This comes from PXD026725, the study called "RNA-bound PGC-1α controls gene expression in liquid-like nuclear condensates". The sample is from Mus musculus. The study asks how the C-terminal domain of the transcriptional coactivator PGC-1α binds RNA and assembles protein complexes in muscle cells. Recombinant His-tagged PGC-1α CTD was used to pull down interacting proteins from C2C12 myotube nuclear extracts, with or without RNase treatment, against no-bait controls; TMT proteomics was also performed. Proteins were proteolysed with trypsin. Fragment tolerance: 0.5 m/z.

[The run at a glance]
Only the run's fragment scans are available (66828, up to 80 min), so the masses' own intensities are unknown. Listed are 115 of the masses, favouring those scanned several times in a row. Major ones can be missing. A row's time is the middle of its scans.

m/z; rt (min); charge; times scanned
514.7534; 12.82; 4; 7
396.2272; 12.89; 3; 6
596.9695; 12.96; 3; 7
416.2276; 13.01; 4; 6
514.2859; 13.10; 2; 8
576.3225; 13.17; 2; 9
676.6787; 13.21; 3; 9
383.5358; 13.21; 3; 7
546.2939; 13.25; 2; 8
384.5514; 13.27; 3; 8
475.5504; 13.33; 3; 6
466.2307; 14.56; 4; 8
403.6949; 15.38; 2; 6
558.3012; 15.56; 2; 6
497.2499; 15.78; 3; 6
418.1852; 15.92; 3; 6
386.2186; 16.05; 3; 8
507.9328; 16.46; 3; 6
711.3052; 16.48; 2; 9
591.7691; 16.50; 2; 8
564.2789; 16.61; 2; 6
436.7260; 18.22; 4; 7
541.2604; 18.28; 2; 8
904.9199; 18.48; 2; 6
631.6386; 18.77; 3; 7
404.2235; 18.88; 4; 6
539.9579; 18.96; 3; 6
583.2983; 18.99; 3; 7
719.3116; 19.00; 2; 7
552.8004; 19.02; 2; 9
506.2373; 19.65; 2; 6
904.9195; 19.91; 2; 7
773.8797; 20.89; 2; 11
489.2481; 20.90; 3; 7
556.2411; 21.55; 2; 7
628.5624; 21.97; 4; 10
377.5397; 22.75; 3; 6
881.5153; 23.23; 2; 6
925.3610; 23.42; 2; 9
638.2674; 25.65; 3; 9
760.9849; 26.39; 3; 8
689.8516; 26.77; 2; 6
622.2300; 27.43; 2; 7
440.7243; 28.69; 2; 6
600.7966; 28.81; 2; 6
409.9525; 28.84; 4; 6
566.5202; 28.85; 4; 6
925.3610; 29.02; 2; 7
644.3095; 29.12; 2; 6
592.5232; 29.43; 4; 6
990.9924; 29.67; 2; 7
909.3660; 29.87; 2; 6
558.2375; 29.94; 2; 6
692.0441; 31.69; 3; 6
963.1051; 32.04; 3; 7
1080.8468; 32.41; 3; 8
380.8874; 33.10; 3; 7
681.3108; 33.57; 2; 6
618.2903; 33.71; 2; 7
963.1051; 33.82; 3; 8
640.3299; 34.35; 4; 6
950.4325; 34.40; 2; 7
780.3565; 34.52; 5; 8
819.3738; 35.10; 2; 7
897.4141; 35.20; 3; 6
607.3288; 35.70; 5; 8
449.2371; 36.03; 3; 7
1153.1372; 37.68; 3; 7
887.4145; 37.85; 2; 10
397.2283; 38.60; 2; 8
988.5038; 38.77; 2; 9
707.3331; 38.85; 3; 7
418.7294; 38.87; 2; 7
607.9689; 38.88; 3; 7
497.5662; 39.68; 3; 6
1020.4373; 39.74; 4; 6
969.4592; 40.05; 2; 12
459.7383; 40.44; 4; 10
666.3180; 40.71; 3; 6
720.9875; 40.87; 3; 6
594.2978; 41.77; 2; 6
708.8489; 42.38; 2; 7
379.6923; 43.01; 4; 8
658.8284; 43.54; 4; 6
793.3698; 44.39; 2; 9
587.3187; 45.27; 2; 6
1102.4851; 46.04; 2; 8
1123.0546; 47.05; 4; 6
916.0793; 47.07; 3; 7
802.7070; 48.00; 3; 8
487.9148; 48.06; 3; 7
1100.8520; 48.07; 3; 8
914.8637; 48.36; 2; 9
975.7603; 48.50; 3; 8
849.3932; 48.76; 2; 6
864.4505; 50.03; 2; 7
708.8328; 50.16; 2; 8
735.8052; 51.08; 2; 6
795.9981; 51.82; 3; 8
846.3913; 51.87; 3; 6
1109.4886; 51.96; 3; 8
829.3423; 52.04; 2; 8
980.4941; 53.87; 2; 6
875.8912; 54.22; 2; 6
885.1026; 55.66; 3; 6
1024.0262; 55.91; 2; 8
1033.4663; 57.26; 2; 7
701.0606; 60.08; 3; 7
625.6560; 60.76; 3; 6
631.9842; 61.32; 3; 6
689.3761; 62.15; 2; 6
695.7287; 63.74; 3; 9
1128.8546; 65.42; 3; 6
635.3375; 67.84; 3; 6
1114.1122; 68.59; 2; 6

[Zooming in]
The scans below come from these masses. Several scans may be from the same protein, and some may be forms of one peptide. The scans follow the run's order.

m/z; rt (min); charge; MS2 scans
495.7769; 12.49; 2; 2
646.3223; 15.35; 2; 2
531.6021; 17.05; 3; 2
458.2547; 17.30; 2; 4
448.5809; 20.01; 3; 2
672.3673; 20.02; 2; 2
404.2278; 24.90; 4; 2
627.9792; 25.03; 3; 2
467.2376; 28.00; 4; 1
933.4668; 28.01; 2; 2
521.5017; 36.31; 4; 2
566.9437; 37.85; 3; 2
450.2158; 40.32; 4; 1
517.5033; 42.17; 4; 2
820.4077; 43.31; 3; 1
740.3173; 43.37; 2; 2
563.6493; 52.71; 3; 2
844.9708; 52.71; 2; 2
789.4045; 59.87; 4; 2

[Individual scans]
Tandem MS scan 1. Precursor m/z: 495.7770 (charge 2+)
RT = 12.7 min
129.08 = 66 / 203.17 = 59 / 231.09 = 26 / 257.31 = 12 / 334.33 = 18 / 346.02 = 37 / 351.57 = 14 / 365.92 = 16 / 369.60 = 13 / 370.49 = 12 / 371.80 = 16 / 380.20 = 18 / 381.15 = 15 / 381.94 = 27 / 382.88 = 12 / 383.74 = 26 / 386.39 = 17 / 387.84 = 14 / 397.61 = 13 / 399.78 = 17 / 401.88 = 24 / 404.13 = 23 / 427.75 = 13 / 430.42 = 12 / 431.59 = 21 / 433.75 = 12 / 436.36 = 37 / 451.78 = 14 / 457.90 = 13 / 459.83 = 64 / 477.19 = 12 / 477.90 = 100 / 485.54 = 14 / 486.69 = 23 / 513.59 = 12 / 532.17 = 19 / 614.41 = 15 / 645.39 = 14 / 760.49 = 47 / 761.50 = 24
Candidate sequences:
1. TEDIKKEK	98%
Source protein: DNA topoisomerase 1 (Top1, Q04750)
Peak assignments: 129.08 = y(1)-H2O; 203.17 = a(2); 231.09 = b(2); 346.02 = b(3); 404.13 = y(3); 436.36 = y(7)-H2O²⁺; 486.69 = p-H2O²⁺; 532.17 = y(4); 645.39 = y(5); 760.49 = y(6); 761.50 = y(6) M+1

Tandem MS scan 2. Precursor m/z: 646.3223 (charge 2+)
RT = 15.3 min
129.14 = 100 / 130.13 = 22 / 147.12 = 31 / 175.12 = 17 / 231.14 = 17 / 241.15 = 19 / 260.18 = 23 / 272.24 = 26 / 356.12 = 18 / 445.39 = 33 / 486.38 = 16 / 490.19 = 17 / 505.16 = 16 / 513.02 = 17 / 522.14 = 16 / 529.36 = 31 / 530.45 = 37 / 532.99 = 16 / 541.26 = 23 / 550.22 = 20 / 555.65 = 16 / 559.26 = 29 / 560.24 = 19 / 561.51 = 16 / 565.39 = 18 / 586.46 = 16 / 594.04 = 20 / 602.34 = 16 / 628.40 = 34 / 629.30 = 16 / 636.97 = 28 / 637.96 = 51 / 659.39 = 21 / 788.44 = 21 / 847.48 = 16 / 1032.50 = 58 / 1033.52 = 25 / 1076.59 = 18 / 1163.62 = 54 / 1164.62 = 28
Candidate sequences:
1. KSEEEEDGKLK	99%
Source protein: DNA topoisomerase 1 (Top1, Q04750)
Peak assignments: 129.14 = y(1)-H2O; 147.12 = y(1); 260.18 = y(2); 445.39 = y(4); 847.48 = b(7); 1032.50 = b(9); 1033.52 = b(9) M+1; 1076.59 = y(9); 1163.62 = y(10); 1164.62 = y(10) M+1

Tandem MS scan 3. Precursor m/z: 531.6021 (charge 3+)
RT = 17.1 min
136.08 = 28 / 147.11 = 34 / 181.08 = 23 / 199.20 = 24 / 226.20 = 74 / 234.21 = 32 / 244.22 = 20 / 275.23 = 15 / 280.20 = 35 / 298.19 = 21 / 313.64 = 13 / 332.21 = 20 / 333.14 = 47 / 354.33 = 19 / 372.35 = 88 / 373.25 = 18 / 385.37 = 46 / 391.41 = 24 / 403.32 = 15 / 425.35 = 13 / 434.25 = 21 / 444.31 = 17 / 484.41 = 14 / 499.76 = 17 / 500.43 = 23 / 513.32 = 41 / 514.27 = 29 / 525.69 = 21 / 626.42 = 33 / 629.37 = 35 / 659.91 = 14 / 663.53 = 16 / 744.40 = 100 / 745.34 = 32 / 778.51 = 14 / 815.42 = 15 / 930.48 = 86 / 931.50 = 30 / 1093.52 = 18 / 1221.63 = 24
Candidate sequences:
1. LRDEDDADYKPKK	99%
Source protein: DNA topoisomerase 1 (Top1, Q04750)
Peak assignments: 136.08 = immonium Y; 147.11 = y(1); 275.23 = y(2); 332.21 = y(5)²⁺; 354.33 = y(3)-H2O; 372.35 = y(3); 373.25 = y(3) M+1; 385.37 = b(3); 425.35 = y(7)²⁺; 500.43 = y(4); 525.69 = p-H2O³⁺; 629.37 = b(5); 659.91 = b(11)²⁺; 663.53 = y(5); 744.40 = b(6); 745.34 = b(6) M+1; 778.51 = y(6); 815.42 = b(7); 930.48 = b(8); 931.50 = b(8) M+1; 1093.52 = b(9); 1221.63 = b(10)

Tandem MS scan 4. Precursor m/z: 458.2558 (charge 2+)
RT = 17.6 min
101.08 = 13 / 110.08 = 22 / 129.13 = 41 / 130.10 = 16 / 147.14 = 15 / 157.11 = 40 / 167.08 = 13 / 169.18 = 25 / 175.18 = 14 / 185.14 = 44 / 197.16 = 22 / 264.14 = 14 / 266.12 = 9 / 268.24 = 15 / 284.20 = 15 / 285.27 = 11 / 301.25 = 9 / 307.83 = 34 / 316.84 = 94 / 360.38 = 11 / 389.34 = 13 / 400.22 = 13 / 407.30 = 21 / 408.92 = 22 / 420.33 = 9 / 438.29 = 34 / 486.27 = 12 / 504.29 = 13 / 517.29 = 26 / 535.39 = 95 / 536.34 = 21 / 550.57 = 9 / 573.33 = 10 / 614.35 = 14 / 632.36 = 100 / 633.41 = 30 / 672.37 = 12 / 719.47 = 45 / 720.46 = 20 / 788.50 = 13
Candidate sequences:
1. VPSPPPGHK	99%
Source protein: DNA topoisomerase 1 (Top1, Q04750)
Peak assignments: 110.08 = immonium H; 129.13 = y(1)-H2O; 147.14 = y(1); 169.18 = a(2); 197.16 = b(2); 266.12 = b(3)-H2O or y(2)-H2O; 268.24 = y(5)²⁺; 284.20 = b(3) or y(2); 316.84 = y(6)²⁺; 360.38 = y(7)²⁺; 408.92 = y(8)²⁺; 438.29 = y(4); 535.39 = y(5); 536.34 = y(5) M+1; 614.35 = b(7)-H2O; 632.36 = y(6); 633.41 = y(6) M+1; 719.47 = y(7); 720.46 = y(7) M+1

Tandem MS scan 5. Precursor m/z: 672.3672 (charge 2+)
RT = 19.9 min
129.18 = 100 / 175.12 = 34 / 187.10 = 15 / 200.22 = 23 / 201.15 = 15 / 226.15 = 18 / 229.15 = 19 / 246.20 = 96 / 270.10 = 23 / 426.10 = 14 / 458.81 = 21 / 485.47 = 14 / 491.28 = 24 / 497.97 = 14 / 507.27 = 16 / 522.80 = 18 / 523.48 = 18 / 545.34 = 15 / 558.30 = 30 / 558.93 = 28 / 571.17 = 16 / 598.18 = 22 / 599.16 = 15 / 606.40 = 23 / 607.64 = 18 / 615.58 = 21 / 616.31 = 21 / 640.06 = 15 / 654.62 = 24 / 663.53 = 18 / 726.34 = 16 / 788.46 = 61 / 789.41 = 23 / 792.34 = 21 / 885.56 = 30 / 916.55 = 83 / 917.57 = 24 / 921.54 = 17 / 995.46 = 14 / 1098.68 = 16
Candidate sequences:
1. IDAKKDQLADAR	99%
Source protein: DNA topoisomerase 1 (Top1, Q04750)
Peak assignments: 175.12 = y(1); 229.15 = b(2); 246.20 = y(2); 458.81 = y(8)²⁺; 522.80 = y(9)²⁺; 545.34 = y(5); 558.30 = y(10)²⁺; 663.53 = p-H2O²⁺; 788.46 = y(7); 789.41 = y(7) M+1; 916.55 = y(8); 917.57 = y(8) M+1; 1098.68 = b(10)

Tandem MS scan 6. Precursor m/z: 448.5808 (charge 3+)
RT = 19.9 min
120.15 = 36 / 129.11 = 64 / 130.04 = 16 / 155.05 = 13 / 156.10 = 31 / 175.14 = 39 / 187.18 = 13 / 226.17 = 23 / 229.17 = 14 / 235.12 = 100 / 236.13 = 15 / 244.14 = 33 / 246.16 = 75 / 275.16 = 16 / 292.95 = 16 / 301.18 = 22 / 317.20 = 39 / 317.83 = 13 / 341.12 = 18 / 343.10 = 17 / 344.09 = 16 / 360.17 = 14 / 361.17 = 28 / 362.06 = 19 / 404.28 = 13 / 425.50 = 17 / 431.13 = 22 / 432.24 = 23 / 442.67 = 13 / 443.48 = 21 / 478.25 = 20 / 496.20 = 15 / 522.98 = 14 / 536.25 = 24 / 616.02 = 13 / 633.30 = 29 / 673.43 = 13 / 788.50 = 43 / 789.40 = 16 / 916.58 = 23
Same neutral mass as scan 5, at another charge and at about the same time. Shared peaks include that scan's b(2), y(1), y(2), y(7), y(8) and y(9)²⁺.
Candidate sequences:
1. IDAKKDQLADAR	99%
Source protein: DNA topoisomerase 1 (Top1, Q04750)
Peak assignments: 175.14 = y(1); 229.17 = b(2); 246.16 = y(2); 361.17 = y(3); 432.24 = y(4); 442.67 = p-H2O³⁺; 522.98 = y(9)²⁺; 616.02 = y(11)²⁺; 673.43 = y(6); 788.50 = y(7); 789.40 = y(7) M+1; 916.58 = y(8)

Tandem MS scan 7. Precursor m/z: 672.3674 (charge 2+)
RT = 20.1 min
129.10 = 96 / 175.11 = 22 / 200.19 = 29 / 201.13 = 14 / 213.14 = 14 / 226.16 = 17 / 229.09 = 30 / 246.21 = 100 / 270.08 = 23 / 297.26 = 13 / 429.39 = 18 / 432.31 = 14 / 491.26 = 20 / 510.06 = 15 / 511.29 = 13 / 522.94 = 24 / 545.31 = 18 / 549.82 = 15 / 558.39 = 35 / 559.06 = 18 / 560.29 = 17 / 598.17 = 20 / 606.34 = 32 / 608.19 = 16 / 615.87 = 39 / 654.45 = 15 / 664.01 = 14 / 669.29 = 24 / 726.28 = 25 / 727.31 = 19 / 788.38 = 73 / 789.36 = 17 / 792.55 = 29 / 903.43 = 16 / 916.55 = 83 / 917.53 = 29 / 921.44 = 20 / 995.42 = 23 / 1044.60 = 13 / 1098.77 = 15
Same neutral mass as scan 6, in a different charge state and at about the same time. Recurring here: scan 6's b(2), y(1), y(2), y(4), y(7), y(8), y(9)²⁺ and y(11)²⁺.
Candidate sequences:
1. IDAKKDQLADAR	99%
Source protein: DNA topoisomerase 1 (Top1, Q04750)
Peak assignments: 175.11 = y(1); 229.09 = b(2); 246.21 = y(2); 432.31 = y(4); 522.94 = y(9)²⁺; 545.31 = y(5); 558.39 = y(10)²⁺; 615.87 = y(11)²⁺; 788.38 = y(7); 789.36 = y(7) M+1; 916.55 = y(8); 917.53 = y(8) M+1; 1044.60 = y(9)

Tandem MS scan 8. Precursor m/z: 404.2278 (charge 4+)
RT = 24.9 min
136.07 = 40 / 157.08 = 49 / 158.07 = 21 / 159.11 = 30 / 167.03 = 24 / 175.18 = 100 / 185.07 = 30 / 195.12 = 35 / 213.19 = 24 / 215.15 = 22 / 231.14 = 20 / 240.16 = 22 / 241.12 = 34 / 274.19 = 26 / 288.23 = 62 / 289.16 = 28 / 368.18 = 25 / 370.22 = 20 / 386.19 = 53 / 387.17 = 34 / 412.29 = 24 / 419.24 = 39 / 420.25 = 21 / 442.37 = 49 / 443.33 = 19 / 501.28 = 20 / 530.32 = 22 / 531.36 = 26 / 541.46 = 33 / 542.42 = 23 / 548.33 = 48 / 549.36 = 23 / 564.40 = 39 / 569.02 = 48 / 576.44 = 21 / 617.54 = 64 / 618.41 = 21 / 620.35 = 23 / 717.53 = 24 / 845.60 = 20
Candidate sequences:
1. VPSPPPGHKWKEVR	99%
Source protein: DNA topoisomerase 1 (Top1, Q04750)
Peak assignments: 157.08 = y(1)-H2O; 159.11 = immonium W; 175.18 = y(1); 274.19 = y(2); 412.29 = y(10)³⁺; 531.36 = y(4); 569.02 = y(9)²⁺; 617.54 = y(10)²⁺; 717.53 = y(5); 845.60 = y(6)

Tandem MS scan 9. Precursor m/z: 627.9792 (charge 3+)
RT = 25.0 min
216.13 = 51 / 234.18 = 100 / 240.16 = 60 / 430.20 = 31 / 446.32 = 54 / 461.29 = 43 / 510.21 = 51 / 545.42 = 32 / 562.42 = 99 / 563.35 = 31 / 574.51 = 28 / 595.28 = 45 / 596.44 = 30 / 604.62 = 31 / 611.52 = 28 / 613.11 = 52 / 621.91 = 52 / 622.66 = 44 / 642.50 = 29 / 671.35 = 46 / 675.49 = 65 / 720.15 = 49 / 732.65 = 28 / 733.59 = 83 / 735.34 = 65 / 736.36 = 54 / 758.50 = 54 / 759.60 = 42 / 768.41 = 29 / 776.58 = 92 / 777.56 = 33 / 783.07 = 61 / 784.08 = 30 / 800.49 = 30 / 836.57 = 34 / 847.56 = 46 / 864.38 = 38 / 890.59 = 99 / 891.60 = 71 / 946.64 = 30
Candidate sequences:
1. KEM(ox)TNDEKNTITNLSK	99%
Source protein: DNA topoisomerase 1 (Top1, Q04750)
Peak assignments: 234.18 = y(2); 240.16 = b(2)-H2O; 461.29 = y(4); 510.21 = y(9)²⁺; 562.42 = y(5); 563.35 = y(5) M+1; 574.51 = y(10)²⁺; 604.62 = b(10)²⁺; 675.49 = y(6); 735.34 = b(6); 768.41 = b(13)²⁺; 776.58 = y(7); 777.56 = y(7) M+1; 864.38 = b(7); 890.59 = y(8); 891.60 = y(8) M+1

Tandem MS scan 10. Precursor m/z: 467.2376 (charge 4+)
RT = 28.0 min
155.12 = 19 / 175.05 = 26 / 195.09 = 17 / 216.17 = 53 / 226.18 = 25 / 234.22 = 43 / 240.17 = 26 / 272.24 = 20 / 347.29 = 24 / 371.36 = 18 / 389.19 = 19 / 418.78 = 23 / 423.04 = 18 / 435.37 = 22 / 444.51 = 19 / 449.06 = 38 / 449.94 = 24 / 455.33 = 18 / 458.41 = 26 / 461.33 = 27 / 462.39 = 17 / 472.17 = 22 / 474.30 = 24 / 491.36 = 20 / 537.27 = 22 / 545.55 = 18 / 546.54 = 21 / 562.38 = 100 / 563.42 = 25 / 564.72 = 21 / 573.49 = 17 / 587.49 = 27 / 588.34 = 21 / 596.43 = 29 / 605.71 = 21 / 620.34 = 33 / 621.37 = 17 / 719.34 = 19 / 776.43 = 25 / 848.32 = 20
Relative to scan 9, this peptide measures about 15.99 Da lighter. Recurring here: scan 9's y(2), y(4), y(5) and y(7). Moved by the same mass, divided by the ion's charge: that scan's b(6) to 719.34, b(7) to 848.32, b(10)²⁺ to 596.43.
Candidate sequences:
1. KEMTNDEKNTITNLSK	99%
Source protein: DNA topoisomerase 1 (Top1, Q04750)
Peak assignments: 195.09 = b(3)²⁺; 216.17 = y(2)-H2O; 234.22 = y(2); 240.17 = b(2)-H2O; 347.29 = y(3); 389.19 = b(3); 461.33 = y(4); 562.38 = y(5); 563.42 = y(5) M+1; 587.49 = b(10)-H2O²⁺; 596.43 = b(10)²⁺; 719.34 = b(6); 776.43 = y(7); 848.32 = b(7)

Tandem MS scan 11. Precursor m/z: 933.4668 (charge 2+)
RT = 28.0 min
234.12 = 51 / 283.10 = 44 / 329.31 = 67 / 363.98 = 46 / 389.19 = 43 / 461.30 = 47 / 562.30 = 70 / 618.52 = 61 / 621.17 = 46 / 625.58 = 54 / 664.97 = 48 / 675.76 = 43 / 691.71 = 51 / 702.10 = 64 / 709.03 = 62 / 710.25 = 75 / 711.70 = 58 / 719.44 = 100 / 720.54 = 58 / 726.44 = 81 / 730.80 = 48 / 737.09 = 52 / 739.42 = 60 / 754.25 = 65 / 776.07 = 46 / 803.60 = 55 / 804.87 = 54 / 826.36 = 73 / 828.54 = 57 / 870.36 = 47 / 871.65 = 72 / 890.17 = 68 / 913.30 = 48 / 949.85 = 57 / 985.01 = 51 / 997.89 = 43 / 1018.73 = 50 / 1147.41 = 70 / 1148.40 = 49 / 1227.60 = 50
Same neutral mass as scan 10, at another charge and at about the same time. Recurring here: that scan's b(3), b(6), y(2), y(4) and y(5).
Candidate sequences:
1. KEMTNDEKNTITNLSK	99%
Source protein: DNA topoisomerase 1 (Top1, Q04750)
Peak assignments: 234.12 = y(2); 389.19 = b(3); 461.30 = y(4); 562.30 = y(5); 719.44 = b(6); 720.54 = b(6) M+1; 739.42 = y(13)²⁺; 804.87 = y(14)²⁺; 1018.73 = y(9); 1147.41 = y(10); 1148.40 = y(10) M+1

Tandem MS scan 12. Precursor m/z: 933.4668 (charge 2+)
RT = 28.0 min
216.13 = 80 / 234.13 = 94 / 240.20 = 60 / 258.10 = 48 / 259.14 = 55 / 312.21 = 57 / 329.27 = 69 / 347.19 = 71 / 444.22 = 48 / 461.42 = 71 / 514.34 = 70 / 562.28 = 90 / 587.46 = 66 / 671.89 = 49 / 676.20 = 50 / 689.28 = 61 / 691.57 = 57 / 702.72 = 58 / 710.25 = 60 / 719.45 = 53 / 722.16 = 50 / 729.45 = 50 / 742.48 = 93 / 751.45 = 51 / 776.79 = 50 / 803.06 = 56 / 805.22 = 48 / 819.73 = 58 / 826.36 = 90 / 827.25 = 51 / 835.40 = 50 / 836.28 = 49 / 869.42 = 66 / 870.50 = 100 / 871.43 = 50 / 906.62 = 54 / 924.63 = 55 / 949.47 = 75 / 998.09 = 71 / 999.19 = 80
The same precursor as scan 11 and at about the same time. Shared peaks include that scan's b(6), y(2), y(4) and y(5).
Candidate sequences:
1. KEMTNDEKNTITNLSK	99%
Source protein: DNA topoisomerase 1 (Top1, Q04750)
Peak assignments: 234.13 = y(2); 240.20 = b(2)-H2O; 258.10 = b(2); 347.19 = y(3); 461.42 = y(4); 562.28 = y(5); 719.45 = b(6); 869.42 = y(15)²⁺; 924.63 = p-H2O²⁺

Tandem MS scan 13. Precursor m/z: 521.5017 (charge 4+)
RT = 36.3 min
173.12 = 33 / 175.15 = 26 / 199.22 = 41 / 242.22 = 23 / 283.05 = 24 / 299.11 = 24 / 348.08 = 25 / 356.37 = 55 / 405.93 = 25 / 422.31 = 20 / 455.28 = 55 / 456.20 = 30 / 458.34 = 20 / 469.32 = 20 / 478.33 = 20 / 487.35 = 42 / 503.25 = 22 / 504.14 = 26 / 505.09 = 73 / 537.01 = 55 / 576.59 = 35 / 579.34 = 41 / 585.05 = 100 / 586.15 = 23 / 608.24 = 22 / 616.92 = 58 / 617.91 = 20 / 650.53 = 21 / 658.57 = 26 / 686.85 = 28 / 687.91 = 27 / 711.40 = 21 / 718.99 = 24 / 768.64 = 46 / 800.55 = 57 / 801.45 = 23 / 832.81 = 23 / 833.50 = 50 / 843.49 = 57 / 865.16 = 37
Candidate sequences:
1. LLKEYGFC(cam)VM(ox)DNHRER	99%
Source protein: DNA topoisomerase 1 (Top1, Q04750)
Peak assignments: 175.15 = y(1); 199.22 = a(2); 299.11 = y(4)²⁺; 356.37 = y(5)²⁺; 487.35 = y(7)²⁺; 537.01 = y(8)²⁺; 616.92 = y(9)²⁺; 686.85 = b(11)²⁺; 711.40 = y(5); 718.99 = y(11)²⁺; 800.55 = y(12)²⁺; 833.50 = b(7)-H2O; 865.16 = y(13)²⁺

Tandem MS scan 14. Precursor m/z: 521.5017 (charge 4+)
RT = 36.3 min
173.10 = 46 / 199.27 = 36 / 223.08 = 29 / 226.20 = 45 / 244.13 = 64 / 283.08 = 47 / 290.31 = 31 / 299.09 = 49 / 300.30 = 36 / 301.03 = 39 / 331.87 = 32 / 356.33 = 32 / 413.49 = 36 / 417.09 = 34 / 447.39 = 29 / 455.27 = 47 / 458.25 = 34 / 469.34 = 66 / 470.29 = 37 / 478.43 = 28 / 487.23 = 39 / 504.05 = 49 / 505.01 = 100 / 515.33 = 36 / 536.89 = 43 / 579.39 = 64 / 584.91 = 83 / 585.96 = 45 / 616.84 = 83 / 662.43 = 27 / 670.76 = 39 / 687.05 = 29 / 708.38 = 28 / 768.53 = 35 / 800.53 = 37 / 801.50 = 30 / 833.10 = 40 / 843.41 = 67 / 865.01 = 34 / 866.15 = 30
Same precursor as scan 13 and at about the same time. The peaks in common include that scan's b(11)²⁺, y(8)²⁺, y(9)²⁺, y(12)²⁺ and y(13)²⁺.
Candidate sequences:
1. LLKEYGFC(cam)VM(ox)DNHRER	99%
Source protein: DNA topoisomerase 1 (Top1, Q04750)
Peak assignments: 199.27 = a(2); 478.43 = y(7)-H2O²⁺; 536.89 = y(8)²⁺; 616.84 = y(9)²⁺; 687.05 = b(11)²⁺; 800.53 = y(12)²⁺; 865.01 = y(13)²⁺

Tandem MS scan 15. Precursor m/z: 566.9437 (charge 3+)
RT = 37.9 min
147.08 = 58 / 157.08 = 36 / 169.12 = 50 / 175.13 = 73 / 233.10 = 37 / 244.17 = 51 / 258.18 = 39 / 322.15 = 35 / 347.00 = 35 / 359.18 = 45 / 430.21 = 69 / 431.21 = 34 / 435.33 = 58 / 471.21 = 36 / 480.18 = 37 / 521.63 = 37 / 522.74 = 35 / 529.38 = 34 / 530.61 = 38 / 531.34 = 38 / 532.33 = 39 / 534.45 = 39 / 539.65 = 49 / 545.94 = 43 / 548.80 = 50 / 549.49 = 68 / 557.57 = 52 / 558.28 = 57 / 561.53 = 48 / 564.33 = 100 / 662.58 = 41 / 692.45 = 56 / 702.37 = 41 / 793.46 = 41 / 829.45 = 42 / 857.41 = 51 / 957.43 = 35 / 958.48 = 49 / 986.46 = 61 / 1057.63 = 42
Candidate sequences:
1. M(ox)LDHEYTTKEIFR	99%
Source protein: DNA topoisomerase 1 (Top1, Q04750)
Peak assignments: 175.13 = y(1); 233.10 = a(2); 322.15 = y(2); 435.33 = y(3); 529.38 = y(8)²⁺; 564.33 = y(4); 662.58 = y(10)²⁺; 692.45 = y(5); 793.46 = y(6); 1057.63 = y(8)

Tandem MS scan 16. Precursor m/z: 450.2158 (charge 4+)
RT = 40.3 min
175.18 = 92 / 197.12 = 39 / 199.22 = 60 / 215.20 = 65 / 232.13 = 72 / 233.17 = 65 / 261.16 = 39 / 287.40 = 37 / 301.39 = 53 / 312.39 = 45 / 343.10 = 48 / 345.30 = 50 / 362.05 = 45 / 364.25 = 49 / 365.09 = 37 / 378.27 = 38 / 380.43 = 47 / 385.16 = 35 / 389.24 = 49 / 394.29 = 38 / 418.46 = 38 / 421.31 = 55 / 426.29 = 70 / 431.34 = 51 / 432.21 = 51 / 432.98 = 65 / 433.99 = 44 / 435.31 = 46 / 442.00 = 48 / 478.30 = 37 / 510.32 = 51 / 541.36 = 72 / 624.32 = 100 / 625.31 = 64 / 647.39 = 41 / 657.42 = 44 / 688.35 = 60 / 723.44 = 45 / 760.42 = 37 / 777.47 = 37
Candidate sequences:
1. LLKEYGFC(cam)VM(ox)DNHR	99%
Source protein: DNA topoisomerase 1 (Top1, Q04750)
Peak assignments: 175.18 = y(1); 199.22 = a(2); 426.29 = y(3); 541.36 = y(4); 647.39 = b(5); 688.35 = y(5)

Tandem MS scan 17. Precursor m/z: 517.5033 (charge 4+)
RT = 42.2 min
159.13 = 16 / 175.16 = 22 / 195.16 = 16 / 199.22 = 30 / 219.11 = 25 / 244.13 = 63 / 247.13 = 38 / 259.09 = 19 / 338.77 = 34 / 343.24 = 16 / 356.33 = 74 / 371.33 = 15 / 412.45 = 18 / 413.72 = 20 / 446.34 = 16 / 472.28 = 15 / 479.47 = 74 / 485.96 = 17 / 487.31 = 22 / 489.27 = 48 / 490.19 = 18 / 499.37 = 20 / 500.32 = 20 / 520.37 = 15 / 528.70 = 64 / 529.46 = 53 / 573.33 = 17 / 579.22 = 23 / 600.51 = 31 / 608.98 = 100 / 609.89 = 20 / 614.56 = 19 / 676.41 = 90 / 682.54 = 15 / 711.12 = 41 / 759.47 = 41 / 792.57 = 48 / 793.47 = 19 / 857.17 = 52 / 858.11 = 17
Relative to scan 13, this peptide measures about 15.99 Da lighter. The peaks in common include scan 13's y(1) and y(5)²⁺. Moved by the same mass, divided by the ion's charge: scan 13's y(7)²⁺ to 479.47, y(9)²⁺ to 608.98, y(12)²⁺ to 792.57, y(13)²⁺ to 857.17.
Candidate sequences:
1. LLKEYGFC(cam)VMDNHRER	99%
Source protein: DNA topoisomerase 1 (Top1, Q04750)
Peak assignments: 175.16 = y(1); 199.22 = a(2); 356.33 = y(5)²⁺; 413.72 = y(6)²⁺; 479.47 = y(7)²⁺; 528.70 = y(8)²⁺ or y(12)³⁺; 579.22 = y(4)-H2O; 608.98 = y(9)²⁺; 614.56 = y(14)³⁺; 682.54 = y(10)²⁺; 711.12 = y(11)²⁺ or y(5); 792.57 = y(12)²⁺; 857.17 = y(13)²⁺

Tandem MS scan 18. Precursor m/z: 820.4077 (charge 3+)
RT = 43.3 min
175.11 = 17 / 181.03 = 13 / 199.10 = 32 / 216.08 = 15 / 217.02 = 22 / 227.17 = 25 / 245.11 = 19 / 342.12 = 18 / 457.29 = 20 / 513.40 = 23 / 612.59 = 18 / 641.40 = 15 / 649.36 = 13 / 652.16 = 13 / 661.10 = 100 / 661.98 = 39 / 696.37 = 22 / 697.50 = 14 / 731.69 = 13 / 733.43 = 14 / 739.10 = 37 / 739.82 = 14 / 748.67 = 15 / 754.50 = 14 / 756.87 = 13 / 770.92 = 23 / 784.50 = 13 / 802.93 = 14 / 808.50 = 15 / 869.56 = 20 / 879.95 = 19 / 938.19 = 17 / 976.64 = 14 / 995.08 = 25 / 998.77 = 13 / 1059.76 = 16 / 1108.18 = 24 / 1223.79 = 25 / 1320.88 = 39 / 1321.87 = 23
Candidate sequences:
1. DEPEDDGYFAPPKEDIKPLKR	99%
Source protein: DNA topoisomerase 1 (Top1, Q04750)
Peak assignments: 175.11 = y(1); 217.02 = a(2); 245.11 = b(2); 342.12 = b(3); 513.40 = y(4); 612.59 = y(10)²⁺; 641.40 = y(5); 652.16 = y(11)-H2O²⁺; 661.10 = y(11)²⁺; 696.37 = y(12)²⁺; 731.69 = b(13)²⁺; 739.10 = y(19)³⁺; 754.50 = y(6); 869.56 = y(7); 879.95 = y(15)²⁺; 995.08 = y(17)²⁺; 1059.76 = y(18)²⁺; 1108.18 = y(19)²⁺; 1223.79 = y(10); 1320.88 = y(11); 1321.87 = y(11) M+1

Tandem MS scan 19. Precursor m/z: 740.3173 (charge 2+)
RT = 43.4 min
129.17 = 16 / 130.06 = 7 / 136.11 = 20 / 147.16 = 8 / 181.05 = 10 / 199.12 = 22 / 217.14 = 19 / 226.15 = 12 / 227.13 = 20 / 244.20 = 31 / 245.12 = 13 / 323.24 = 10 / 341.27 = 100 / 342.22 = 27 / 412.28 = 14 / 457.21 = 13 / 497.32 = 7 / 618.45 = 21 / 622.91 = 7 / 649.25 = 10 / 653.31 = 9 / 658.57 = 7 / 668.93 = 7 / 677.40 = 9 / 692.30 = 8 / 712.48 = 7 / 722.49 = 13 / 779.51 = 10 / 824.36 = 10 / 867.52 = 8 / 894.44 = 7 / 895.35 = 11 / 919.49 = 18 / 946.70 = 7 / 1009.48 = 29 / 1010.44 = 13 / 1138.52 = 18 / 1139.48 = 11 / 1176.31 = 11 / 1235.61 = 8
Compared with scan 18, the neutral mass is about 979.58 Da lighter. The peaks in common include that scan's b(2) and b(3). Shifted by that mass, divided by the ion's charge: scan 18's y(10) to 244.20 (y(2) here), y(11) to 341.27 (y(3) here), y(19)²⁺ to 618.45 (y(11)²⁺ here).
Candidate sequences:
1. DEPEDDGYFAPPK	99%
Source protein: DNA topoisomerase 1 (Top1, Q04750)
Peak assignments: 129.17 = y(1)-H2O; 136.11 = immonium Y; 147.16 = y(1); 217.14 = a(2); 226.15 = y(2)-H2O; 227.13 = b(2)-H2O; 244.20 = y(2); 245.12 = b(2); 323.24 = y(3)-H2O; 341.27 = y(3); 342.22 = b(3); 412.28 = y(4); 618.45 = y(11)²⁺; 722.49 = y(6); 779.51 = y(7); 894.44 = y(8); 1009.48 = y(9); 1010.44 = y(9) M+1; 1138.52 = y(10); 1139.48 = b(10); 1235.61 = y(11)

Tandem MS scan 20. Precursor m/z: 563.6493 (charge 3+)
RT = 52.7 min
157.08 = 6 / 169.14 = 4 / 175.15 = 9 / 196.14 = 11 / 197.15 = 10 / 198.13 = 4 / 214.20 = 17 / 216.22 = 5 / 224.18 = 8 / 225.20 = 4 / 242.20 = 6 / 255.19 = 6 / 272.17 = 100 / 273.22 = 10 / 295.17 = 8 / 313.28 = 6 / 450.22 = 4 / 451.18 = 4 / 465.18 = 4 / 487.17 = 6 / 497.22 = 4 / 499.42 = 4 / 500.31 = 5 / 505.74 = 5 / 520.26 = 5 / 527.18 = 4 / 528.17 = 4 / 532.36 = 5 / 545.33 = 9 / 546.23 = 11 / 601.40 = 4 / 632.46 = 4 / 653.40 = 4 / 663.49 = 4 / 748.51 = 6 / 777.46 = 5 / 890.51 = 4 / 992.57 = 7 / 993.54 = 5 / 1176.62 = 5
Candidate sequences:
1. QIALGTSKLNYLDPR	99%
Source protein: DNA topoisomerase 1 (Top1, Q04750)
Peak assignments: 175.15 = y(1); 214.20 = a(2); 224.18 = b(2)-H2O; 242.20 = b(2); 255.19 = y(2)-NH3; 272.17 = y(2); 295.17 = b(3)-H2O; 313.28 = b(3); 500.31 = y(4); 632.46 = y(11)²⁺; 653.40 = b(7)-H2O; 663.49 = y(5); 777.46 = y(6); 890.51 = y(7)

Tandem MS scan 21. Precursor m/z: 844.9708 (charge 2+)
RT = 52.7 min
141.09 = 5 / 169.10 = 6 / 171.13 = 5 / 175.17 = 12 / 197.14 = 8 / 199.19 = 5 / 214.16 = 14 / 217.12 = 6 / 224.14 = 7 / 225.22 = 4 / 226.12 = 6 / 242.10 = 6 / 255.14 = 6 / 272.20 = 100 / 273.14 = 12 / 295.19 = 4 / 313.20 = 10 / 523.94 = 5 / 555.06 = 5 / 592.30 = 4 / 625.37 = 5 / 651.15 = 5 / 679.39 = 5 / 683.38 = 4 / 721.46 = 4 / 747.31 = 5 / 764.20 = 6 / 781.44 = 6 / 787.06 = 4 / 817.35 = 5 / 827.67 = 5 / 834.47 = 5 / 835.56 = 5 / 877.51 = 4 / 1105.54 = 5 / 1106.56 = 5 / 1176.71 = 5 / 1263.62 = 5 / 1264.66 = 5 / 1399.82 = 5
Same neutral mass as scan 20, in a different charge state and at about the same time. The peaks in common include that scan's b(2), b(3), y(1) and y(2).
Candidate sequences:
1. QIALGTSKLNYLDPR	99%
Source protein: DNA topoisomerase 1 (Top1, Q04750)
Peak assignments: 175.17 = y(1); 214.16 = a(2); 224.14 = b(2)-H2O; 242.10 = b(2); 255.14 = y(2)-NH3; 272.20 = y(2); 295.19 = b(3)-H2O; 313.20 = b(3); 781.44 = b(8)-H2O; 1105.54 = y(9); 1263.62 = y(11); 1399.82 = b(13)-H2O

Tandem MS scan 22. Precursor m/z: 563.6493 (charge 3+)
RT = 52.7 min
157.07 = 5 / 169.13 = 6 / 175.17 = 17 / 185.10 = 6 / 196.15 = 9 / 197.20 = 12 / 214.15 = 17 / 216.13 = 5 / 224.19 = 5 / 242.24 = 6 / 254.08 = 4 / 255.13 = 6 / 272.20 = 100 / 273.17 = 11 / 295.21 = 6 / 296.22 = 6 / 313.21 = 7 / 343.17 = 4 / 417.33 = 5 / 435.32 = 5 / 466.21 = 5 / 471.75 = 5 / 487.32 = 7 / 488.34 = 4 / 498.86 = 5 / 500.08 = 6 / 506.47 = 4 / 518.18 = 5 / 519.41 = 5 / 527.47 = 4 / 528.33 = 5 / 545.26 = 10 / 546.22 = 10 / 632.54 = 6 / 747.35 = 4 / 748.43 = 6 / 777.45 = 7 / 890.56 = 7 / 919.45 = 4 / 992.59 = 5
The same precursor as scan 20 and at about the same time. Shared peaks include that scan's b(2), b(3), y(1), y(2), y(6), y(7) and y(11)²⁺.
Candidate sequences:
1. QIALGTSKLNYLDPR	99%
Source protein: DNA topoisomerase 1 (Top1, Q04750)
Peak assignments: 175.17 = y(1); 224.19 = b(2)-H2O; 242.24 = b(2); 272.20 = y(2); 295.21 = b(3)-H2O; 296.22 = b(3)-NH3; 313.21 = b(3); 632.54 = y(11)²⁺; 777.45 = y(6); 890.56 = y(7)

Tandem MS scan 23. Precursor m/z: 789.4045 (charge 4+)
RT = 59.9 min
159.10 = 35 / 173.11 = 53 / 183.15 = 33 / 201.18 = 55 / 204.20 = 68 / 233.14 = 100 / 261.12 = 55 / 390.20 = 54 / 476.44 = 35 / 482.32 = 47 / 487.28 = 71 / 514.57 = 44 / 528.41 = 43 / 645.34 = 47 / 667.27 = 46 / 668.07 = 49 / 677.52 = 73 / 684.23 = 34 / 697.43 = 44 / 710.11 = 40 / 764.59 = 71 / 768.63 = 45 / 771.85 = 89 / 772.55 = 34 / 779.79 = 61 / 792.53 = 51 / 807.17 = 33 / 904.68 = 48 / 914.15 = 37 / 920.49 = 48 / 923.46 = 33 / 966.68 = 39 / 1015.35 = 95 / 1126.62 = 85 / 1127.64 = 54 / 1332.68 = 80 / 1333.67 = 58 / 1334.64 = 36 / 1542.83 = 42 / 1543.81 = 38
Candidate sequences:
1. FLEHKGPVFAPPYEPLPESVKFYYDGK	90%
Source protein: DNA topoisomerase 1 (Top1, Q04750)
Peak assignments: 204.20 = y(2); 233.14 = a(2); 261.12 = b(2); 390.20 = b(3); 482.32 = y(4); 528.41 = b(9)²⁺; 645.34 = y(5); 771.85 = y(13)²⁺; 792.53 = y(6); 807.17 = b(14)²⁺; 920.49 = y(7); 966.68 = y(16)²⁺; 1015.35 = y(17)²⁺; 1126.62 = b(10); 1127.64 = b(10) M+1; 1332.68 = y(11); 1333.67 = y(11) M+1; 1542.83 = y(13); 1543.81 = y(13) M+1

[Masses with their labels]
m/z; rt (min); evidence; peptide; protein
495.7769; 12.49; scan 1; TEDIKKEK; Top1
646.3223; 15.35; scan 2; KSEEEEDGKLK; Top1
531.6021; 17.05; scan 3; LRDEDDADYKPKK; Top1
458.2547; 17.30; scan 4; VPSPPPGHK; Top1
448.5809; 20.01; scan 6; IDAKKDQLADAR; Top1
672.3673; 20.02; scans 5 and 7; IDAKKDQLADAR; Top1
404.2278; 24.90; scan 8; VPSPPPGHKWKEVR; Top1
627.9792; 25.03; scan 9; KEM(ox)TNDEKNTITNLSK; Top1
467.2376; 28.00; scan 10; KEMTNDEKNTITNLSK; Top1
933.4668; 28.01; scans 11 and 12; KEMTNDEKNTITNLSK; Top1
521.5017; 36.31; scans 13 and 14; LLKEYGFC(cam)VM(ox)DNHRER; Top1
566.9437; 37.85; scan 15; M(ox)LDHEYTTKEIFR; Top1
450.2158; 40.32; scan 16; LLKEYGFC(cam)VM(ox)DNHR; Top1
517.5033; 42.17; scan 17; LLKEYGFC(cam)VMDNHRER; Top1
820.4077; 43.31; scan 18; DEPEDDGYFAPPKEDIKPLKR; Top1
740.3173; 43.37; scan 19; DEPEDDGYFAPPK; Top1
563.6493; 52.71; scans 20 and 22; QIALGTSKLNYLDPR; Top1
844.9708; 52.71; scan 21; QIALGTSKLNYLDPR; Top1
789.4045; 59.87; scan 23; FLEHKGPVFAPPYEPLPESVKFYYDGK; Top1

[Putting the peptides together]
- Scans 1, 2, 3, 4, 5, 6, 7, 8, 9, 10, 11, 12, 13, 14, 15, 16, 17, 18, 19, 20, 21, 22 and 23: 14 peptides of DNA topoisomerase 1 (Top1, Q04750). These scans cover residues 120-153, 156-163, 166-176, 221-247, 265-277, 286-301, 336-351, 394-407, 653-664 and 715-729 of its 767 residues.